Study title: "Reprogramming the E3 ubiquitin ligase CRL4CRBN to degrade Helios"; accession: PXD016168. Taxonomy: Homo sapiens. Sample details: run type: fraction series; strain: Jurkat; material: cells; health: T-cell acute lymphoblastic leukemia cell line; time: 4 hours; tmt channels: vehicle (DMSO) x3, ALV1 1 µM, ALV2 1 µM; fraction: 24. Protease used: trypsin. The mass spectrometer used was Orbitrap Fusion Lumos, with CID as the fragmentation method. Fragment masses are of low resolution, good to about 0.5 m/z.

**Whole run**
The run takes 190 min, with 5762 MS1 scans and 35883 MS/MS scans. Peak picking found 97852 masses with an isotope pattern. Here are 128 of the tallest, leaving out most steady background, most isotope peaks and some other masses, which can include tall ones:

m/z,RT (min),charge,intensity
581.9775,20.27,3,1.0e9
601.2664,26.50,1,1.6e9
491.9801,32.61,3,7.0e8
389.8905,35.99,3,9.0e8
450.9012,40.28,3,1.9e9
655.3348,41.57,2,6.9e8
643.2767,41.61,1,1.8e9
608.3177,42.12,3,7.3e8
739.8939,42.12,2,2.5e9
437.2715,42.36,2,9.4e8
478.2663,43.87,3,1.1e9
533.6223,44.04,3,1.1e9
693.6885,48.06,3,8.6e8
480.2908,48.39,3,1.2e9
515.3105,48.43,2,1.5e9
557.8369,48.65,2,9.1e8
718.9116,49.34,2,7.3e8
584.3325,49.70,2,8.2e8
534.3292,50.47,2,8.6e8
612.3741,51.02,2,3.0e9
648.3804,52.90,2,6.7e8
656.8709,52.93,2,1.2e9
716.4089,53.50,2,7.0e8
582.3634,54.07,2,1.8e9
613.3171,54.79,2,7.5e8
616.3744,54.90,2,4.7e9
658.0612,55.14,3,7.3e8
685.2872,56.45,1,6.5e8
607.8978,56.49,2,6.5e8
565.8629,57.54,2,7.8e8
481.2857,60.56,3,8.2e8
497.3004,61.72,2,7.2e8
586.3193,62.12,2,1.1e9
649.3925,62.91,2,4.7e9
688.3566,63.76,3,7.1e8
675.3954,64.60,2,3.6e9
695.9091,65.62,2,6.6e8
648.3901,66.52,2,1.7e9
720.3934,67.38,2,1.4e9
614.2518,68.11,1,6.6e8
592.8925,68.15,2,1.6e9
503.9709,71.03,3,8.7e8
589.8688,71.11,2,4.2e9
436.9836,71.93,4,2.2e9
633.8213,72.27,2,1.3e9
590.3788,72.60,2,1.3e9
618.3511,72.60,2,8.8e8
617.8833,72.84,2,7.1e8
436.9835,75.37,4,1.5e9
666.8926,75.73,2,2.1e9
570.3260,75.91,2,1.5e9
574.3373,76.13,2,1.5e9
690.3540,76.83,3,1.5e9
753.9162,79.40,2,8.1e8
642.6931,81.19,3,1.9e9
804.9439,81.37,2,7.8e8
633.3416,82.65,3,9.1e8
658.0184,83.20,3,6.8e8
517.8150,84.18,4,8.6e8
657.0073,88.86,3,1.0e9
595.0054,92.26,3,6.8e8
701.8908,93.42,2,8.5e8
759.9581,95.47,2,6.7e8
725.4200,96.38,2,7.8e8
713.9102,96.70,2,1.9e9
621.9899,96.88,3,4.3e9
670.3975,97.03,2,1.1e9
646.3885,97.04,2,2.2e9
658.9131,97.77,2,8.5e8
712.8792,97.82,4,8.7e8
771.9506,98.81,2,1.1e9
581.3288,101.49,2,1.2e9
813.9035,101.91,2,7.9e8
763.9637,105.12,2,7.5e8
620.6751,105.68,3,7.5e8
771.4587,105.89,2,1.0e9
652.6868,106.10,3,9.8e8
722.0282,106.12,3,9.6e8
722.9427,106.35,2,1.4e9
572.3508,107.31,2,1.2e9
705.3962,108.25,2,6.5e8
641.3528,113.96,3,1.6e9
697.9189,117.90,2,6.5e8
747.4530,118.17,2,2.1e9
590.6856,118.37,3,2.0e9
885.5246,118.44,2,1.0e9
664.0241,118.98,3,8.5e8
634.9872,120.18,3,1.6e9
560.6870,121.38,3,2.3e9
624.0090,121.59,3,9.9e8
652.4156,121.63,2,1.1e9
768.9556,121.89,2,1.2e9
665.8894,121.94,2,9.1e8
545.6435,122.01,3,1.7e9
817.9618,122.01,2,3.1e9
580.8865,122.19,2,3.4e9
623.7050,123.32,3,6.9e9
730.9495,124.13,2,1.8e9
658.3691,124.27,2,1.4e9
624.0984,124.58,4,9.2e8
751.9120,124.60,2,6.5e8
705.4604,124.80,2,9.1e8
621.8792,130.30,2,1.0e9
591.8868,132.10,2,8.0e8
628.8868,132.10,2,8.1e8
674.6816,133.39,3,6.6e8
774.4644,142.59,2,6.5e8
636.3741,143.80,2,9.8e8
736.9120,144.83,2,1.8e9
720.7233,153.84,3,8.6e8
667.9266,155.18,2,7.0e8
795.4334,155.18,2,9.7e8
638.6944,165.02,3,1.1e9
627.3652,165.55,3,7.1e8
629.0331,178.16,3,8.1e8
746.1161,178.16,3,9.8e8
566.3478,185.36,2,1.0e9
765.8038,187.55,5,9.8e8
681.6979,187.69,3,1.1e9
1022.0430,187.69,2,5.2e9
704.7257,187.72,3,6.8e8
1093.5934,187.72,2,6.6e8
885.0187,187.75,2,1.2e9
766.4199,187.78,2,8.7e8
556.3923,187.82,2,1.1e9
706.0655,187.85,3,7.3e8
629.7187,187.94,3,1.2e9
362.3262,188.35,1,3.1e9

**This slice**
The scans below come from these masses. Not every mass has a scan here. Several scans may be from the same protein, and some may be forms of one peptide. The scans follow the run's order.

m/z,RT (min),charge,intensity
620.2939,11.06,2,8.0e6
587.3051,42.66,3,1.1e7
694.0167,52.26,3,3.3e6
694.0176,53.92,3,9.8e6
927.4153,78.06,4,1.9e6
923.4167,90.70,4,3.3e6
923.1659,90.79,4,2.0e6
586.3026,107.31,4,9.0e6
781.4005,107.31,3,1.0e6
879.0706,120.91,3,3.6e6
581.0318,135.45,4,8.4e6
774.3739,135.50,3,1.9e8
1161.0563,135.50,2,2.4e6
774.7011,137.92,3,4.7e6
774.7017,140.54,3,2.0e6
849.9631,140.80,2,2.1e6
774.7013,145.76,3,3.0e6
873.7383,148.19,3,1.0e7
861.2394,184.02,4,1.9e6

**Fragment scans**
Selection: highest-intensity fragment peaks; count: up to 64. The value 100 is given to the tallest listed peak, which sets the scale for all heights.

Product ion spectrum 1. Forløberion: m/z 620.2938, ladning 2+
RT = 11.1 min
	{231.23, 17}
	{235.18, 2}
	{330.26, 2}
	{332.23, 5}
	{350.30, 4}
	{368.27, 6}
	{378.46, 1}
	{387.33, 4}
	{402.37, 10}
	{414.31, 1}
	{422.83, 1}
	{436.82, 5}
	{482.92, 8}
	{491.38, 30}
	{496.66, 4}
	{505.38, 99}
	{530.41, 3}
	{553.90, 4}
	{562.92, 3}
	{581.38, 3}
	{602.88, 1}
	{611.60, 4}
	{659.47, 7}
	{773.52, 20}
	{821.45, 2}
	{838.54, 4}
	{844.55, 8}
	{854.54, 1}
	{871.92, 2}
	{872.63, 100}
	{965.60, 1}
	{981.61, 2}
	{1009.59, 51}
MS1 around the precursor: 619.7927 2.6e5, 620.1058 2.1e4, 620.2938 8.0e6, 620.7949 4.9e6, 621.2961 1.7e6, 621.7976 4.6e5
Candidate peptides:
#1 [TMT6plex]-GDQENVHPD (firm)
Peak identities: 231.23 y2; 350.30 y3-H2O; 368.27 y3; 402.37 b2; 505.38 b7 2+; 530.41 b3; 553.90 b8 2+; 581.38 y5; 611.60 precursor-H2O 2+; 659.47 b4; 773.52 b5; 821.45 y7-NH3; 838.54 y7; 844.55 a6; 854.54 b6-H2O; 872.63 b6; 981.61 a7; 1009.59 b7

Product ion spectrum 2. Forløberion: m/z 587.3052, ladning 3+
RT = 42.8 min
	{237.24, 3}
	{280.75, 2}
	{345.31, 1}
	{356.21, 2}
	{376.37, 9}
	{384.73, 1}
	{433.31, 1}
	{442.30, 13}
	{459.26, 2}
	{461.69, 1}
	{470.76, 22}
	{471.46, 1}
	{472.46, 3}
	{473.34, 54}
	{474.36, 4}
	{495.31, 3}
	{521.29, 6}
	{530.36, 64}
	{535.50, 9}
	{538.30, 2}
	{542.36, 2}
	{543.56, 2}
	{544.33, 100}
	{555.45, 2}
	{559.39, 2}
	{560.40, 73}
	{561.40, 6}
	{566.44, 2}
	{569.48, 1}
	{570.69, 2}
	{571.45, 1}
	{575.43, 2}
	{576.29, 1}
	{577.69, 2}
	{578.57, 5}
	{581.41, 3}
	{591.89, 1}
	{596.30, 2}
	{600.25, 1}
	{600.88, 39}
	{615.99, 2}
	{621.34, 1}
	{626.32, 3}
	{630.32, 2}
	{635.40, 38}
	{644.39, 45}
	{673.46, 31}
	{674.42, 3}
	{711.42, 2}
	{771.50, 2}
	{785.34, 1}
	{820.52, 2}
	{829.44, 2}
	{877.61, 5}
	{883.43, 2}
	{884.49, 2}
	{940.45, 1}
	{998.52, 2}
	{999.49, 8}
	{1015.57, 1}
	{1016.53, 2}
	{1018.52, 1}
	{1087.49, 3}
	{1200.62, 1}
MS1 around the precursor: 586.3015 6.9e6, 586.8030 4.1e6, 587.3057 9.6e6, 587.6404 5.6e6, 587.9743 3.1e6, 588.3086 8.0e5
Candidate peptides:
#1 [TMT6plex]-NDHDGDGFISPK[TMT6plex] (firm)
Peak identities: 237.24 y2 2+; 356.21 b4 2+; 376.37 y1; 442.30 b6 2+ or b2-NH3; 470.76 b7 2+; 473.34 y2; 474.36 y2 M+1; 535.50 b8-H2O 2+; 542.36 y3-H2O; 544.33 b8 2+; 560.40 y3; 561.40 y3 M+1; 581.41 precursor-H2O 3+; 596.30 b3; 600.88 b9 2+; 635.40 b10-H2O 2+; 644.39 b10 2+; 673.46 y4; 674.42 y4 M+1; 820.52 y5; 877.61 y6; 883.43 b6; 940.45 b7; 1087.49 b8

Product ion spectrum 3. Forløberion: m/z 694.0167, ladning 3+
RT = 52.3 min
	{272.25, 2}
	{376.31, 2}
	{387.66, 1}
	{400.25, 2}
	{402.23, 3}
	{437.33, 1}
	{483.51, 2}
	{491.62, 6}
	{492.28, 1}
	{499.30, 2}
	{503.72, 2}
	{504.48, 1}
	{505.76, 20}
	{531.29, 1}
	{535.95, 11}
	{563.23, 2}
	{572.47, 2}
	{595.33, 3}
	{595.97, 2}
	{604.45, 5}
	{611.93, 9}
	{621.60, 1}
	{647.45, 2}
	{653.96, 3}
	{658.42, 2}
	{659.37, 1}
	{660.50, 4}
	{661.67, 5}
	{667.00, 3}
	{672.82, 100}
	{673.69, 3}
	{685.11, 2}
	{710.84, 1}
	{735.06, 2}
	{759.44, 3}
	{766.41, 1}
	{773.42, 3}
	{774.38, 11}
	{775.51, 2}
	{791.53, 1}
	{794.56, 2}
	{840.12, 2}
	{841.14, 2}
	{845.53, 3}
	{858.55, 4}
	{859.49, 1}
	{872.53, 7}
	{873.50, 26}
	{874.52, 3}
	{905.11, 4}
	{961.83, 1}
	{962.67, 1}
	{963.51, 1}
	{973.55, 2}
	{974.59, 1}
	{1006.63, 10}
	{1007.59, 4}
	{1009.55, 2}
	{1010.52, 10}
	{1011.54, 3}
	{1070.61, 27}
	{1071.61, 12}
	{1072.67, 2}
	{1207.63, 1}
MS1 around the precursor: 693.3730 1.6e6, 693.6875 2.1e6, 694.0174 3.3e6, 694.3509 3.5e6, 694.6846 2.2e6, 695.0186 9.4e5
Candidate peptides:
#1 [TMT6plex]-GDQ[Deamidated]ENVHPDVM[Oxidation]LVQPR (good)
#2 [TMT6plex]-GDQEN[Deamidated]VHPDVM[Oxidation]LVQPR (speculative)
Peak identities for the leading candidate: 402.23 b2; 505.76 b7 2+; 535.95 y9 2+; 604.45 y10 2+; 611.93 b9 2+; 653.96 y11 2+; 660.50 b4; 759.44 y6; 774.38 b5; 775.51 b5 M+1; 840.12 y14 2+; 845.53 a6; 858.55 y7; 859.49 y7 M+1; 873.50 b6; 874.52 b6 M+1; 905.11 b14 2+; 973.55 y8; 974.59 y8 M+1; 1010.52 b7; 1011.54 b7 M+1; 1070.61 y9; 1071.61 y9 M+1; 1207.63 y10

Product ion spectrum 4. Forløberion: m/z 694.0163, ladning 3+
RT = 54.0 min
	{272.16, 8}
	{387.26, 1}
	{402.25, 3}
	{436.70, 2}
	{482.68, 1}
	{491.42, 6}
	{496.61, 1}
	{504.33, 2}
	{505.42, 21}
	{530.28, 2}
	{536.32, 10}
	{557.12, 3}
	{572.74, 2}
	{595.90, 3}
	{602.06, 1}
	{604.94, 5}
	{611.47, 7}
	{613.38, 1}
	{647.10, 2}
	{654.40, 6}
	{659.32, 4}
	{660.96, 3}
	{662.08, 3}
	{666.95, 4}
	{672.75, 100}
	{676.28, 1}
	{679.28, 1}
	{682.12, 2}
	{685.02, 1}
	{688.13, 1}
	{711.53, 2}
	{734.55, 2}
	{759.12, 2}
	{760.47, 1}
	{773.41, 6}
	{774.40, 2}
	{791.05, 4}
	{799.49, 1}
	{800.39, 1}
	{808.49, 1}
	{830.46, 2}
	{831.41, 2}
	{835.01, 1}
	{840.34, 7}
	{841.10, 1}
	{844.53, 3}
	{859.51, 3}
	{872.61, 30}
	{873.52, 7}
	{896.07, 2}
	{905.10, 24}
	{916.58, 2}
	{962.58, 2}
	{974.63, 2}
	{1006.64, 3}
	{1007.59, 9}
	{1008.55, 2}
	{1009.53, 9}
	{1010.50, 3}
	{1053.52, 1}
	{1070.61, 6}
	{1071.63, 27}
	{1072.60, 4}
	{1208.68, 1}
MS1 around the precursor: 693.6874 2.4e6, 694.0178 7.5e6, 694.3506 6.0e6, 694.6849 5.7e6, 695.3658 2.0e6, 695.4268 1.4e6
Same precursor as scan 3, but 2 min later. A modification may sit on another residue here, which would move the fragments between the two sites. Recurring here: scan 3's b2, b7 2+, b9 2+, b14 2+, y9 2+, y10 2+ and y11 2+.
Candidate peptides:
#1 [TMT6plex]-GDQENVHPDVM[Oxidation]LVQ[Deamidated]PR (good)
Peak identities: 272.16 y2; 402.25 b2; 505.42 b7 2+; 536.32 y9 2+; 595.90 y10-H2O 2+; 604.94 y10 2+; 611.47 b9 2+; 654.40 y11 2+; 659.32 b4; 660.96 b10 2+; 773.41 b5; 774.40 b5 M+1; 791.05 b12 2+; 859.51 y7; 872.61 b6; 873.52 b6 M+1; 905.10 b14 2+; 1009.53 b7; 1010.50 b7 M+1; 1071.63 y9; 1072.60 y9 M+1; 1208.68 y10

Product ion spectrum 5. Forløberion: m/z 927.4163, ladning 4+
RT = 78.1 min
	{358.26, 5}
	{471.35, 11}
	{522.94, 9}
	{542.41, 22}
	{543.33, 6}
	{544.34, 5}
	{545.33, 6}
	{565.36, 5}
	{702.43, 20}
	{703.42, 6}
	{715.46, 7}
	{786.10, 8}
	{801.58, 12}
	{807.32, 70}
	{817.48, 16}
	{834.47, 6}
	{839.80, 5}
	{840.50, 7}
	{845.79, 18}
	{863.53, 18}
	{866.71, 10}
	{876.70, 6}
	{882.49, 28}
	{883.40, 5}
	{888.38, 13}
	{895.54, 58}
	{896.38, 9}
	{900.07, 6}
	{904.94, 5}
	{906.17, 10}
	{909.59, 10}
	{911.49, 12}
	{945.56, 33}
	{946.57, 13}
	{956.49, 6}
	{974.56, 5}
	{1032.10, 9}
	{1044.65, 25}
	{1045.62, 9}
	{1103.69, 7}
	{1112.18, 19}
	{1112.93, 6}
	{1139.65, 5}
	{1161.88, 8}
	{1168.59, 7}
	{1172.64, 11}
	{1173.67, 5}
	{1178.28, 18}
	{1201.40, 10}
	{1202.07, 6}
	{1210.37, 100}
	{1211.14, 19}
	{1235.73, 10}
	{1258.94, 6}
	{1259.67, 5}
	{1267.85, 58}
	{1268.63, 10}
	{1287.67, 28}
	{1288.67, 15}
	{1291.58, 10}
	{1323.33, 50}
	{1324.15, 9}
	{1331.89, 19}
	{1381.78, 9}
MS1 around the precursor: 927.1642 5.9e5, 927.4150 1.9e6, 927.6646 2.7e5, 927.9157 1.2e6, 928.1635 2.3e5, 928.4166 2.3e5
Candidate peptides:
#1 [TMT6plex]-QLAC[Carbamidomethyl]DQVQDPVC[Carbamidomethyl]DTDHM[Oxidation]EHNNLC[Carbamidomethyl]TLYQR picked at isotope +1 (firm)
Peak identities: 358.26 b1; 471.35 b2; 522.94 b7 2+; 542.41 b3; 543.33 b3 M+1; 702.43 b4; 703.42 b4 M+1; 807.32 y19 3+; 817.48 b5; 840.50 y6; 845.79 y20 3+; 866.71 y13 2+; 888.38 y21 3+; 945.56 b6; 946.57 b6 M+1; 974.56 y15 2+; 1032.10 y16 2+; 1044.65 b7; 1045.62 b7 M+1; 1112.18 y17 2+; 1172.64 b8; 1173.67 b8 M+1; 1210.37 y19 2+; 1259.67 a9; 1267.85 y20 2+; 1287.67 b9; 1288.67 b9 M+1; 1331.89 y21 2+

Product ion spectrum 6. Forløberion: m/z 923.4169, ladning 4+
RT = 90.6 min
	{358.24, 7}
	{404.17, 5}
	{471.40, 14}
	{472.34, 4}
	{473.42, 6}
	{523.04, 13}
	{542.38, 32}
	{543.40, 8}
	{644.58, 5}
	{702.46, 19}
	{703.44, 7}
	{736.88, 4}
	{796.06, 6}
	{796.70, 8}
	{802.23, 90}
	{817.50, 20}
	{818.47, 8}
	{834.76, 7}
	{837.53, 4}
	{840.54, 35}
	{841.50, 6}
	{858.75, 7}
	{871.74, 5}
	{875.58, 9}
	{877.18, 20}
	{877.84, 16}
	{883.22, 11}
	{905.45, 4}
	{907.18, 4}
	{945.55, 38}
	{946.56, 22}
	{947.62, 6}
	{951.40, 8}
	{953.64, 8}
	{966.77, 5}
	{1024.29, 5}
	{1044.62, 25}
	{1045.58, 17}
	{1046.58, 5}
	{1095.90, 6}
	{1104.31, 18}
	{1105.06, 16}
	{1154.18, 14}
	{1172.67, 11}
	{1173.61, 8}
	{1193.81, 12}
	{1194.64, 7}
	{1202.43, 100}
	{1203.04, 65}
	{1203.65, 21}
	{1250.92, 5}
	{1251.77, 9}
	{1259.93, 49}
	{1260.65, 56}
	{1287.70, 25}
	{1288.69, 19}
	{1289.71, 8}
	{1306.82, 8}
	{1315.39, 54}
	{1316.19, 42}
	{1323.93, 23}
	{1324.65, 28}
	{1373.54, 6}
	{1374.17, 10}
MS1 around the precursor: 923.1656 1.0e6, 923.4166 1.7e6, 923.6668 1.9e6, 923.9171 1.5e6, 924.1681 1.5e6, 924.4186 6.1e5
Candidate peptides:
#1 [TMT6plex]-QLAC[Carbamidomethyl]DQVQDPVC[Carbamidomethyl]DTDHMEHNNLC[Carbamidomethyl]TLYQR picked at isotope +1 (tentative)
#2 [TMT6plex]-QLAC[Carbamidomethyl]DQVQDPVC[Carbamidomethyl]DTDHMEHNN[Deamidated]LC[Carbamidomethyl]TLYQR (speculative)
#3 [TMT6plex]-QLAC[Carbamidomethyl]DQVQDPVC[Carbamidomethyl]DTDHMEHN[Deamidated]NLC[Carbamidomethyl]TLYQR (speculative)
Peak identities for the leading candidate: 358.24 b1; 471.40 b2; 472.34 b2 M+1; 523.04 b7 2+; 542.38 b3; 543.40 b3 M+1; 702.46 b4; 703.44 b4 M+1; 817.50 b5; 818.47 b5 M+1; 840.54 y6; 841.50 y6 M+1; 945.55 b6; 946.56 b6 M+1; 953.64 y7; 966.77 y15 2+; 1024.29 y16 2+; 1044.62 b7; 1045.58 b7 M+1; 1104.31 y17 2+; 1172.67 b8; 1173.61 b8 M+1; 1202.43 y19 2+; 1259.93 y20 2+; 1287.70 b9; 1288.69 b9 M+1; 1323.93 y21 2+

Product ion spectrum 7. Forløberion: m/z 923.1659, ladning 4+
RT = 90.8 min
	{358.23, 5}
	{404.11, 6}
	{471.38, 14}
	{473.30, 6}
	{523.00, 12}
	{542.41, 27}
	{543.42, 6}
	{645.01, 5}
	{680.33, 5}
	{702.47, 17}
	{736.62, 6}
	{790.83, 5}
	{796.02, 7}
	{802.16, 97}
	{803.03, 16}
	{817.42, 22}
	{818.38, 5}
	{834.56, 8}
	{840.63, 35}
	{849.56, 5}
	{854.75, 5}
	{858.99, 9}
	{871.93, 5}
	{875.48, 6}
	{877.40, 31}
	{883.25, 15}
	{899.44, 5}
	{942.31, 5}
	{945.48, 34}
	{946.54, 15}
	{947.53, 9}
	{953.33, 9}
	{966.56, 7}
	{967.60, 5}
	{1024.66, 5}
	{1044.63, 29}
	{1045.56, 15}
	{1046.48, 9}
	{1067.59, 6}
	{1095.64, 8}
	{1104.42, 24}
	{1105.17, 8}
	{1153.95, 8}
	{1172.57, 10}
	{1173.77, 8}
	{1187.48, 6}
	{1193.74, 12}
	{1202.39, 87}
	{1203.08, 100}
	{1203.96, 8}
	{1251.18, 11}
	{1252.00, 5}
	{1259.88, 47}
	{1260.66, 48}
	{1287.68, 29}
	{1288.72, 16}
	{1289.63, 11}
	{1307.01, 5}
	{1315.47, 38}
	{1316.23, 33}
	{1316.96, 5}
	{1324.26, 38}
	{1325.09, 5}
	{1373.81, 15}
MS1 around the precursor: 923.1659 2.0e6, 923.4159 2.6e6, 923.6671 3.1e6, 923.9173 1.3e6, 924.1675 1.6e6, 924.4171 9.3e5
Candidate peptides:
#1 [TMT6plex]-QLAC[Carbamidomethyl]DQVQDPVC[Carbamidomethyl]DTDHMEHNNLC[Carbamidomethyl]TLYQR (firm)
Peak identities: 358.23 b1; 471.38 b2; 523.00 b7 2+; 542.41 b3; 543.42 b3 M+1; 680.33 y5; 702.47 b4; 802.16 y19 3+; 817.42 b5; 818.38 b5 M+1; 945.48 b6; 946.54 b6 M+1; 966.56 y15 2+; 1044.63 b7; 1045.56 b7 M+1; 1067.59 y8; 1104.42 y17 2+; 1153.95 y18 2+; 1172.57 b8; 1202.39 y19 2+; 1259.88 y20 2+; 1287.68 b9; 1288.72 b9 M+1

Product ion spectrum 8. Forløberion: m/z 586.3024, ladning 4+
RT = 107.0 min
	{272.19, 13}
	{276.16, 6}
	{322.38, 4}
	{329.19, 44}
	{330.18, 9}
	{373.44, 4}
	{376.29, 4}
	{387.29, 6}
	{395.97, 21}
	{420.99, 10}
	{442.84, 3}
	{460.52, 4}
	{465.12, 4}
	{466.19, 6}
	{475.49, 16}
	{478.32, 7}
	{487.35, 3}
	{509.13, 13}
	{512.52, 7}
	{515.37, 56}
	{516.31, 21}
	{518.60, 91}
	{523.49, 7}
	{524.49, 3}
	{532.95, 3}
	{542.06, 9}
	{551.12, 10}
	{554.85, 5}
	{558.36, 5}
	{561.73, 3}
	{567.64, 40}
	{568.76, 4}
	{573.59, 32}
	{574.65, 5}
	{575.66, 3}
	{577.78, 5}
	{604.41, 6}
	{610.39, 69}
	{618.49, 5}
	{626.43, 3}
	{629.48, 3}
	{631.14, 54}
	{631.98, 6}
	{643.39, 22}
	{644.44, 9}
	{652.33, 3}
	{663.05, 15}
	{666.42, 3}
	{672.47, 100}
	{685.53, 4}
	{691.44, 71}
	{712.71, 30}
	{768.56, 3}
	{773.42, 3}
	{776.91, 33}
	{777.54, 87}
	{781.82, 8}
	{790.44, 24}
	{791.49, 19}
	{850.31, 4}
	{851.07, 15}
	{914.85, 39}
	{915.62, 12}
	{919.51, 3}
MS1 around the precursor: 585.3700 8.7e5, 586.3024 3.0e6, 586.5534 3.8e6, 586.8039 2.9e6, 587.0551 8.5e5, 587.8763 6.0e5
Candidate peptides:
#1 [TMT6plex]-RIPHTDPVDYEFQWGPR (firm)
Peak identities: 272.19 y2; 329.19 y3; 395.97 y6 2+; 420.99 b9 3+; 475.49 b6 2+ or b10 3+; 515.37 y4; 516.31 y4 M+1; 518.60 b11 3+; 542.06 y8 2+; 567.64 b12 3+; 573.59 b8 2+; 610.39 b13 3+; 631.14 b9 2+; 643.39 y5; 644.44 y5 M+1; 691.44 b15 3+; 712.71 b10 2+; 773.42 y6-NH3; 776.91 b11 2+; 790.44 y6; 914.85 b13 2+; 919.51 y7

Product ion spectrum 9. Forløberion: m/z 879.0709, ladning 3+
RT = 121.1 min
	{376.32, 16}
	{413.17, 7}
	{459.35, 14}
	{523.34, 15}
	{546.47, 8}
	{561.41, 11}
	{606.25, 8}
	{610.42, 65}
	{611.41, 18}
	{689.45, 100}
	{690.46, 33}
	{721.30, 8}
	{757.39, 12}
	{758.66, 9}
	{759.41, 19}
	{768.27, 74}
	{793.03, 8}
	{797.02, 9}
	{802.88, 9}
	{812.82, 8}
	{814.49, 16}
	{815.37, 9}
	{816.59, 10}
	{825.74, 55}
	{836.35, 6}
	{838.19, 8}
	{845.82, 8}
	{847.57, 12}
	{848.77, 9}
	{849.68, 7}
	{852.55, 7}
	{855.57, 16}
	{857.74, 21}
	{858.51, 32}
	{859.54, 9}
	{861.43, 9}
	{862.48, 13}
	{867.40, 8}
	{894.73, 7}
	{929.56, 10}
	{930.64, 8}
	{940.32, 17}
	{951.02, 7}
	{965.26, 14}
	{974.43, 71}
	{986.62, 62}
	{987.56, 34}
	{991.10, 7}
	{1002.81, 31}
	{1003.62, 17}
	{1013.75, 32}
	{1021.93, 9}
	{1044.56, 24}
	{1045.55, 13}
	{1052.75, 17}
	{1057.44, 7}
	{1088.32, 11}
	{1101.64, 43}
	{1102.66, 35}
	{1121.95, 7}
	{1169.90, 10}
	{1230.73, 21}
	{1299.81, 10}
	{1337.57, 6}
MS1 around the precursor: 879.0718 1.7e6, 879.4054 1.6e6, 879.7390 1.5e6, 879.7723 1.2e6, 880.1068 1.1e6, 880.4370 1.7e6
Candidate peptides:
#1 [TMT6plex]-MSIQPAEDPDDYDDGFSM[Oxidation]K[TMT6plex] (firm)
Peak identities: 376.32 y1; 523.34 y2; 561.41 b3; 610.42 y3; 611.41 y3 M+1; 689.45 b4; 690.46 b4 M+1; 757.39 y4; 768.27 y11 2+; 814.49 y5; 815.37 y5 M+1; 816.59 y12-H2O 2+; 825.74 y12 2+; 929.56 y6; 986.62 b7; 987.56 b7 M+1; 1013.75 b16 2+; 1044.56 y7; 1045.55 y7 M+1; 1101.64 b8; 1102.66 b8 M+1

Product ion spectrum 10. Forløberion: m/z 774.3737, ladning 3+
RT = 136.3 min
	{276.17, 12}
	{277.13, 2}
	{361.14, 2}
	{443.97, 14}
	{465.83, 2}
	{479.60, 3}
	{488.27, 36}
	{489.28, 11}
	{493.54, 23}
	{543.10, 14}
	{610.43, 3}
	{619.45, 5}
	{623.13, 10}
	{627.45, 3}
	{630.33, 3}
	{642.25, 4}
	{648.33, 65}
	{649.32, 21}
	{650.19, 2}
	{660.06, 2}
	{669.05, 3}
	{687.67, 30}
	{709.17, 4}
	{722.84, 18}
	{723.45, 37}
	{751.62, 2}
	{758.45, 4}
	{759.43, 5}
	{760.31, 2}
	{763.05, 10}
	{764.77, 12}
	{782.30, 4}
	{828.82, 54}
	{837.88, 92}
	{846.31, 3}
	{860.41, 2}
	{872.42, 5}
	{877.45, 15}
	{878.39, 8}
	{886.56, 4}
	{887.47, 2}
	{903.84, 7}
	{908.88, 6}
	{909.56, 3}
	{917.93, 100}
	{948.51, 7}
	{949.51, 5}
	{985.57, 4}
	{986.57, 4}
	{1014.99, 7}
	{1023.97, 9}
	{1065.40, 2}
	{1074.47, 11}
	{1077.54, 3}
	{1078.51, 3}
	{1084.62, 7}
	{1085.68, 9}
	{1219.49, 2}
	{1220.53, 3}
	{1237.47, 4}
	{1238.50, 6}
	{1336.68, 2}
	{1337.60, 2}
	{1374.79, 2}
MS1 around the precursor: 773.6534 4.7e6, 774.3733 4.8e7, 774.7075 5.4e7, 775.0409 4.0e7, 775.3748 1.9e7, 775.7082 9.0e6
Candidate peptides:
#1 [TMT6plex]-HFIMQVVC[Carbamidomethyl]EATQC[Carbamidomethyl]PDTR (firm)
Peak identities: 276.17 y2; 443.97 b5 2+; 488.27 y4; 489.28 y4 M+1; 493.54 b6 2+; 543.10 b7 2+; 619.45 y10 2+; 623.13 b8 2+; 627.45 b3; 630.33 y5-H2O; 648.33 y5; 649.32 y5 M+1; 669.05 y11 2+; 687.67 b9 2+; 722.84 b10 2+; 758.45 b4; 759.43 y6-NH3; 760.31 y6-NH3 M+1; 764.77 b11-H2O 2+ or b11-NH3 2+; 782.30 y13 2+; 828.82 b12-H2O 2+ or b12-NH3 2+; 837.88 b12 2+; 860.41 y7-NH3; 877.45 y7; 878.39 y7 M+1; 886.56 b5; 887.47 b5 M+1; 917.93 b13 2+; 948.51 y8; 949.51 y8 M+1; 985.57 b6; 1023.97 b15 2+; 1074.47 b16 2+; 1077.54 y9; 1078.51 y9 M+1; 1084.62 b7; 1219.49 y10-H2O; 1220.53 y10-NH3; 1237.47 y10; 1336.68 y11

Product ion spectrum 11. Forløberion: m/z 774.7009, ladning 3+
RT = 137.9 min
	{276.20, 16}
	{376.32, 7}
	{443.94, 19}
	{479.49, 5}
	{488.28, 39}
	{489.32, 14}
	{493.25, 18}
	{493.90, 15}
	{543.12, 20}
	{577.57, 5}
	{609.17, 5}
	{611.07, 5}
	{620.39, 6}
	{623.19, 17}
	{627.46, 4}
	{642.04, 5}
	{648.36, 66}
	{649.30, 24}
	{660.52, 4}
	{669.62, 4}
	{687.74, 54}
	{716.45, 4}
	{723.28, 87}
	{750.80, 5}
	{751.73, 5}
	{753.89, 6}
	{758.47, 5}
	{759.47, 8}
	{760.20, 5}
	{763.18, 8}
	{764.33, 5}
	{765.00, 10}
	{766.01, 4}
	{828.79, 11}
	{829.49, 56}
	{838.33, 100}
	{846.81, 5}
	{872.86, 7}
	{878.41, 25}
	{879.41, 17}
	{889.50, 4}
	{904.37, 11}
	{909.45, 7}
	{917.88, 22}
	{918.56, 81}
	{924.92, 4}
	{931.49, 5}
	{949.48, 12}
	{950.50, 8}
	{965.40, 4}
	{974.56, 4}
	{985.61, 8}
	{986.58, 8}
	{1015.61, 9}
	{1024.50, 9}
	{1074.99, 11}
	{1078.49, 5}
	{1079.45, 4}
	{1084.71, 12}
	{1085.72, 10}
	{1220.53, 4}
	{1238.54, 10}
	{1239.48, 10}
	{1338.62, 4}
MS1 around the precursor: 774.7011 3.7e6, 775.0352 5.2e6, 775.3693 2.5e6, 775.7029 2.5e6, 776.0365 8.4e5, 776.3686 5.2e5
Compared with scan 10, this peptide measures about 0.98 Da heavier. Shared peaks include that scan's b8 2+, b9 2+, b10 2+, b12 2+, b13 2+, y2, y4 and y5.
Candidate peptides:
#1 [TMT6plex]-HFIMQVVC[Carbamidomethyl]EATQ[Deamidated]C[Carbamidomethyl]PDTR (firm)
Peak identities: 276.20 y2; 443.94 b5 2+; 488.28 y4; 489.32 y4 M+1; 493.25 b6 2+; 543.12 b7 2+; 623.19 b8 2+; 627.46 b3; 648.36 y5; 649.30 y5 M+1; 669.62 y11 2+; 687.74 b9 2+; 723.28 b10 2+; 758.47 b4; 838.33 b12 2+; 878.41 y7; 879.41 y7 M+1; 917.88 b13 2+; 931.49 y8-H2O; 949.48 y8; 950.50 y8 M+1; 985.61 b6; 1074.99 b16 2+; 1078.49 y9; 1079.45 y9 M+1; 1084.71 b7; 1085.72 b7 M+1; 1220.53 y10-H2O; 1238.54 y10

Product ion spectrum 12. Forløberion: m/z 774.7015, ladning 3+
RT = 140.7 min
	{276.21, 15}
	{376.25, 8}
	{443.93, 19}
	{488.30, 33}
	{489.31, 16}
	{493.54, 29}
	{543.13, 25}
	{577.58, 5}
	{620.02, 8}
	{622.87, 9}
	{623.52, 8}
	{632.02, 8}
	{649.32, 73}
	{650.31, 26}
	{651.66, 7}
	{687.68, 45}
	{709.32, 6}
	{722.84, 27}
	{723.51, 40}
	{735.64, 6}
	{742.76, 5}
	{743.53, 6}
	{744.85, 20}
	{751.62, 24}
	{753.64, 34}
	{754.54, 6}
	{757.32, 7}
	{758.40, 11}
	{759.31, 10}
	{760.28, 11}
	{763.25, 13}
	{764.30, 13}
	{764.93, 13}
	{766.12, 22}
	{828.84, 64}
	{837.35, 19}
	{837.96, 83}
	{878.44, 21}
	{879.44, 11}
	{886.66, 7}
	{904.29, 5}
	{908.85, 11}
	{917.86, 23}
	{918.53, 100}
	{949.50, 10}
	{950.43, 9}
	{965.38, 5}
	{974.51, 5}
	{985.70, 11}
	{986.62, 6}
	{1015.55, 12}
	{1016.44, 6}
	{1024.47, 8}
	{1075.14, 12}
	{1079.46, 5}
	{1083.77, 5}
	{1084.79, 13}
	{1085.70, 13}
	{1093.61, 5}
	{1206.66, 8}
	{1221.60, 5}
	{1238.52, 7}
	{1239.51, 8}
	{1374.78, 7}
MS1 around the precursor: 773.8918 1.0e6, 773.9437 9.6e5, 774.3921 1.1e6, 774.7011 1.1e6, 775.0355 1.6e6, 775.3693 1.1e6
Same precursor as scan 11, but 3 min later. The peaks in common include scan 11's b10 2+, b12 2+, b13 2+, y2, y4, y7, y8 and y10.
Candidate peptides:
#1 [TMT6plex]-HFIMQVVC[Carbamidomethyl]EATQ[Deamidated]C[Carbamidomethyl]PDTR (fair)
Peak identities: 276.21 y2; 443.93 b5 2+; 488.30 y4; 493.54 b6 2+; 543.13 b7 2+; 620.02 y10 2+; 622.87 b8 2+; 687.68 b9 2+; 722.84 b10 2+; 758.40 b4; 760.28 y6-NH3; 828.84 b12-H2O 2+; 837.96 b12 2+; 878.44 y7; 879.44 y7 M+1; 886.66 b5; 917.86 b13 2+; 949.50 y8; 985.70 b6; 986.62 b6 M+1; 1084.79 b7; 1238.52 y10

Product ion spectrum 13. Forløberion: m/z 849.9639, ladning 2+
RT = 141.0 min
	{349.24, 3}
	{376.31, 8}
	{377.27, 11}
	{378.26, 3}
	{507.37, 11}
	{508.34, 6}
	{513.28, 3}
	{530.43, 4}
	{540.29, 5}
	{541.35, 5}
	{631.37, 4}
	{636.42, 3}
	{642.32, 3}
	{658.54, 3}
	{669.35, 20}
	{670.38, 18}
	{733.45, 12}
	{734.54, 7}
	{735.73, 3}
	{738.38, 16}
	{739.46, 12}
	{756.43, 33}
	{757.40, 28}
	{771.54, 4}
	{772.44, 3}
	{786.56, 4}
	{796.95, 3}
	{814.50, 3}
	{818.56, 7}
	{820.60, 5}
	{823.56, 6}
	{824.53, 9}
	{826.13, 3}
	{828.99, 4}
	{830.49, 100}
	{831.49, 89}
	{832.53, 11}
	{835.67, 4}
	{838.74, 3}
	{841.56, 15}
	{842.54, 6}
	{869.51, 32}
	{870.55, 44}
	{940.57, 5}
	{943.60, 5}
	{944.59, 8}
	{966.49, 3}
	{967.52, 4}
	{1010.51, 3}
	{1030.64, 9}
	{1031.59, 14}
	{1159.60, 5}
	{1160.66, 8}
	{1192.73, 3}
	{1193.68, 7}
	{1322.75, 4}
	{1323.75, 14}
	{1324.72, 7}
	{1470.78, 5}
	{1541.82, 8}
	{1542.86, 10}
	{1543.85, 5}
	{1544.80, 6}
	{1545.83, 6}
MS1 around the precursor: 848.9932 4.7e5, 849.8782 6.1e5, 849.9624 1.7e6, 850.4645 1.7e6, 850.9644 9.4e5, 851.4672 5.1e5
Candidate peptides:
#1 [TMT6plex]-FYESLPPEMK[TMT6plex] (firm)
Peak identities: 349.24 a1; 376.31 y1; 377.27 b1; 378.26 b1 M+1; 507.37 y2; 540.29 b2; 636.42 y3; 669.35 b3; 733.45 y4; 734.54 y4 M+1; 738.38 b4-H2O; 756.43 b4; 830.49 y5; 869.51 b5; 943.60 y6; 966.49 b6; 1030.64 y7; 1159.60 y8; 1192.73 b8; 1322.75 y9; 1323.75 b9; 1324.72 b9 M+1

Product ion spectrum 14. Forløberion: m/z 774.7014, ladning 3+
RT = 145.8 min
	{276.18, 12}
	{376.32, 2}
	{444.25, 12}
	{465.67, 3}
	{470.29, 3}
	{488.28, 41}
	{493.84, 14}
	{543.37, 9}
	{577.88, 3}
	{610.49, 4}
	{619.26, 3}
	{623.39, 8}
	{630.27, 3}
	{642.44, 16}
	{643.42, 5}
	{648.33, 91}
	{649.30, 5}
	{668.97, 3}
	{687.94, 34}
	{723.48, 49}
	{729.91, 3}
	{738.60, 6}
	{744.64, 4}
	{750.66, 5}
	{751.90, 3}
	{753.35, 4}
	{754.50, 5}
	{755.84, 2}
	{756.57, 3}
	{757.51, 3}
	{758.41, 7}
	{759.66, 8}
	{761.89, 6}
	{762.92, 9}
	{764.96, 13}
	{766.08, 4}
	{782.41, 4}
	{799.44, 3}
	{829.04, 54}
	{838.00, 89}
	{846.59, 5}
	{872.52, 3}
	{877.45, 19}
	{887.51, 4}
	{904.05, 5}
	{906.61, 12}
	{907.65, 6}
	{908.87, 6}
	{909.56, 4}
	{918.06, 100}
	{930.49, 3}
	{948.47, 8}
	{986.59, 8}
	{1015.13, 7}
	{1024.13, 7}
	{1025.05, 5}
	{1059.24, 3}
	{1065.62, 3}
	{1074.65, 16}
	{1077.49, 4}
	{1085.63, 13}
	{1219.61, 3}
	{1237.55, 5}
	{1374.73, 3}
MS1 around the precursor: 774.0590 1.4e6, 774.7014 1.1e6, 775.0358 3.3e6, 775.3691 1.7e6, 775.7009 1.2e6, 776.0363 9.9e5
Same precursor as scan 11, but 8 min later. A modification may sit on another residue here, which would move the fragments between the two sites. Shared peaks include scan 11's b9 2+, b10 2+, b12 2+, b13 2+, b16 2+, y2, y4 and y5.
Candidate peptides:
#1 [TMT6plex]-HFIMQ[Deamidated]VVC[Carbamidomethyl]EATQC[Carbamidomethyl]PDTR (good)
Peak identities: 276.18 y2; 444.25 b5 2+; 470.29 y4-H2O; 488.28 y4; 493.84 b6 2+; 543.37 b7 2+; 619.26 y10 2+; 623.39 b8 2+; 630.27 y5-H2O; 648.33 y5; 649.30 y5 M+1; 668.97 y11 2+; 687.94 b9 2+; 723.48 b10 2+; 764.96 b11-H2O 2+; 829.04 b12-H2O 2+; 838.00 b12 2+; 877.45 y7; 887.51 b5; 918.06 b13 2+; 930.49 y8-H2O; 948.47 y8; 986.59 b6; 1024.13 b15 2+; 1074.65 b16 2+; 1077.49 y9; 1085.63 b7; 1237.55 y10; 1374.73 b9

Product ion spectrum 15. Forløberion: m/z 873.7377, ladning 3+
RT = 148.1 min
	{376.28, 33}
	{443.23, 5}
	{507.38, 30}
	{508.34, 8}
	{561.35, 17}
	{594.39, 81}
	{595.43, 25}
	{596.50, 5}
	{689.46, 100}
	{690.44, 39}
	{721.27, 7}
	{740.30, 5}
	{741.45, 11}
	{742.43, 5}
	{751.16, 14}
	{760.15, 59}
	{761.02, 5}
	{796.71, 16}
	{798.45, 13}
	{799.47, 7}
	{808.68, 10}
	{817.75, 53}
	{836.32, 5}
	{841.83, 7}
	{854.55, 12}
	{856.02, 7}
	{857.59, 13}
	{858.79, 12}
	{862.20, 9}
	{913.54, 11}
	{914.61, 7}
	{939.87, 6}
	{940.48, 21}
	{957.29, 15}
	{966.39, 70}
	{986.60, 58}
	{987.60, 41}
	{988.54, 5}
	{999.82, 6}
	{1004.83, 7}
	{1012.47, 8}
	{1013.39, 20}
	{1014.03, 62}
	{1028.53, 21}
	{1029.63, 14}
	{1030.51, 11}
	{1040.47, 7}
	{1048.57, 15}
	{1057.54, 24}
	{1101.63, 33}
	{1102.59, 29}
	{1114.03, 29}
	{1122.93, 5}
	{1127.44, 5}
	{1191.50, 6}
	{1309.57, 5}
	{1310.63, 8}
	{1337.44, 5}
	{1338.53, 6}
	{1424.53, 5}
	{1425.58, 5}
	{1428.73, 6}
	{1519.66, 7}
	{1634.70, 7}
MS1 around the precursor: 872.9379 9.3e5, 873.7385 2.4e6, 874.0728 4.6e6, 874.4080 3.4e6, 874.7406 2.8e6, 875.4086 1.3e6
Compared with scan 9, this peptide measures about 16.00 Da lighter. The peaks in common include scan 9's b3, b4, b7, b8, b16 2+ and y1. Moved by the same mass: scan 9's y2 to 507.38, y3 to 594.39, y4 to 741.45, y5 to 798.45, y6 to 913.54.
Candidate peptides:
#1 [TMT6plex]-MSIQPAEDPDDYDDGFSMK[TMT6plex] (firm)
Peak identities: 376.28 y1; 507.38 y2; 508.34 y2 M+1; 561.35 b3; 594.39 y3; 595.43 y3 M+1; 689.46 b4; 690.44 b4 M+1; 741.45 y4; 742.43 y4 M+1; 760.15 y11 2+; 796.71 b12 2+; 798.45 y5; 799.47 y5 M+1; 817.75 y12 2+; 857.59 b6; 913.54 y6; 914.61 y6 M+1; 939.87 b15 2+; 966.39 y15 2+; 986.60 b7; 987.60 b7 M+1; 1013.39 b16 2+; 1028.53 y7; 1029.63 y7 M+1; 1101.63 b8; 1102.59 b8 M+1; 1191.50 y8; 1428.73 b11

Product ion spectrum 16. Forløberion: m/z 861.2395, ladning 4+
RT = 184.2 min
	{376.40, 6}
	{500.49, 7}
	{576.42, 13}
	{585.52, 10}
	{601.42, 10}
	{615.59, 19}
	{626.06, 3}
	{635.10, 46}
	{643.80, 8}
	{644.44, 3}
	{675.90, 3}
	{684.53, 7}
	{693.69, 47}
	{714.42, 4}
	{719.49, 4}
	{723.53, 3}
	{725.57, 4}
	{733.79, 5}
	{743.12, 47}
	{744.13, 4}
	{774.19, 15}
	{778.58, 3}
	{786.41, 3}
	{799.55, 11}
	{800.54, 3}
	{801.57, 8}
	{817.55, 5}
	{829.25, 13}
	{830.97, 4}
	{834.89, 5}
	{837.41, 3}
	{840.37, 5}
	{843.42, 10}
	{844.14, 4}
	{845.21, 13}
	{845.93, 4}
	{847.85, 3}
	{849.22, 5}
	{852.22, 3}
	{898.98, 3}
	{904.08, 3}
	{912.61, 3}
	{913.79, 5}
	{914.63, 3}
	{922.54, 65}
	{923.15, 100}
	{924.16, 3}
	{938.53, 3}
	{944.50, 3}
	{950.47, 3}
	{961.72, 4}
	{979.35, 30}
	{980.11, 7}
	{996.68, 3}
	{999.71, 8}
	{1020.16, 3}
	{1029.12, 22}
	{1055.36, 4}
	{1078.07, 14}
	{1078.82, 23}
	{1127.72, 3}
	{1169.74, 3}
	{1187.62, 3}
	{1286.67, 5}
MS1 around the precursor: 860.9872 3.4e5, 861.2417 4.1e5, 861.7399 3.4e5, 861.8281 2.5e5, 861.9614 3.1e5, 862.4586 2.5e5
Candidate peptides:
#1 [TMT6plex]-QEINSPTSTVVVIPSIPHPSLNHGFLAK[TMT6plex] picked at isotope +1 (good)
Peak identities: 376.40 y1; 615.59 y15 3+; 693.69 b11 2+; 714.42 b4; 774.19 y12 2+; 799.55 b13 2+; 801.57 b5; 922.54 y15 2+; 979.35 y16 2+; 996.68 b17 2+; 999.71 b7; 1078.07 y18 2+; 1127.72 y19 2+; 1187.62 b9; 1286.67 b10

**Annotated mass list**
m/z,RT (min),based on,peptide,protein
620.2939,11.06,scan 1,[TMT6plex]-GDQENVHPD,KPNB1
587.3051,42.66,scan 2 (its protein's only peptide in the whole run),[TMT6plex]-NDHDGDGFISPK[TMT6plex],FKBP7 (rests on one peptide)
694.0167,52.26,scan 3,[TMT6plex]-GDQ[Deamidated]ENVHPDVM[Oxidation]LVQPR (site uncertain),KPNB1
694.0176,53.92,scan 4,[TMT6plex]-GDQENVHPDVM[Oxidation]LVQ[Deamidated]PR,KPNB1
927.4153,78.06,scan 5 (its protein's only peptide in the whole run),[TMT6plex]-QLAC[Carbamidomethyl]DQVQDPVC[Carbamidomethyl]DTDHM[Oxidation]EHNNLC[Carbamidomethyl]TLYQR picked at isotope +1,RECK (rests on one peptide)
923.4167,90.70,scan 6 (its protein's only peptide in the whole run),[TMT6plex]-QLAC[Carbamidomethyl]DQVQDPVC[Carbamidomethyl]DTDHMEHNNLC[Carbamidomethyl]TLYQR picked at isotope +1 (uncertain),RECK (rests on one peptide)
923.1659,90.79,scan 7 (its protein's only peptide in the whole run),[TMT6plex]-QLAC[Carbamidomethyl]DQVQDPVC[Carbamidomethyl]DTDHMEHNNLC[Carbamidomethyl]TLYQR,RECK (rests on one peptide)
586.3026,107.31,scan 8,[TMT6plex]-RIPHTDPVDYEFQWGPR,NSMCE3
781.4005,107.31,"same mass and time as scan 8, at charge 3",[TMT6plex]-RIPHTDPVDYEFQWGPR,NSMCE3
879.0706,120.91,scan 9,[TMT6plex]-MSIQPAEDPDDYDDGFSM[Oxidation]K[TMT6plex],SMARCE1
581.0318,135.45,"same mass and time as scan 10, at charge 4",[TMT6plex]-HFIMQVVC[Carbamidomethyl]EATQC[Carbamidomethyl]PDTR,KPNB1
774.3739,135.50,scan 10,[TMT6plex]-HFIMQVVC[Carbamidomethyl]EATQC[Carbamidomethyl]PDTR,KPNB1
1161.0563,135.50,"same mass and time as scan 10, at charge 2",[TMT6plex]-HFIMQVVC[Carbamidomethyl]EATQC[Carbamidomethyl]PDTR,KPNB1
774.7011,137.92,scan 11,[TMT6plex]-HFIMQVVC[Carbamidomethyl]EATQ[Deamidated]C[Carbamidomethyl]PDTR,KPNB1
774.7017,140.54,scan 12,[TMT6plex]-HFIMQVVC[Carbamidomethyl]EATQ[Deamidated]C[Carbamidomethyl]PDTR (uncertain),"KPNB1, if the peptide is right"
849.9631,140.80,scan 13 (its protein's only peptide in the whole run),[TMT6plex]-FYESLPPEMK[TMT6plex],IP6K1 (rests on one peptide)
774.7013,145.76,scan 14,[TMT6plex]-HFIMQ[Deamidated]VVC[Carbamidomethyl]EATQC[Carbamidomethyl]PDTR,KPNB1
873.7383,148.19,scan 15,[TMT6plex]-MSIQPAEDPDDYDDGFSMK[TMT6plex],SMARCE1
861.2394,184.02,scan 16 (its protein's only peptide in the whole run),[TMT6plex]-QEINSPTSTVVVIPSIPHPSLNHGFLAK[TMT6plex] picked at isotope +1,NBEA (rests on one peptide)

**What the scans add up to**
- Scans 1, 3, 4, 10, 11 and 14: 3 peptides of Importin subunit beta-1 (KPNB1, Q14974). These scans cover residues 216-232 and 778-793 of its 876 residues. Scan 12 may belong here too.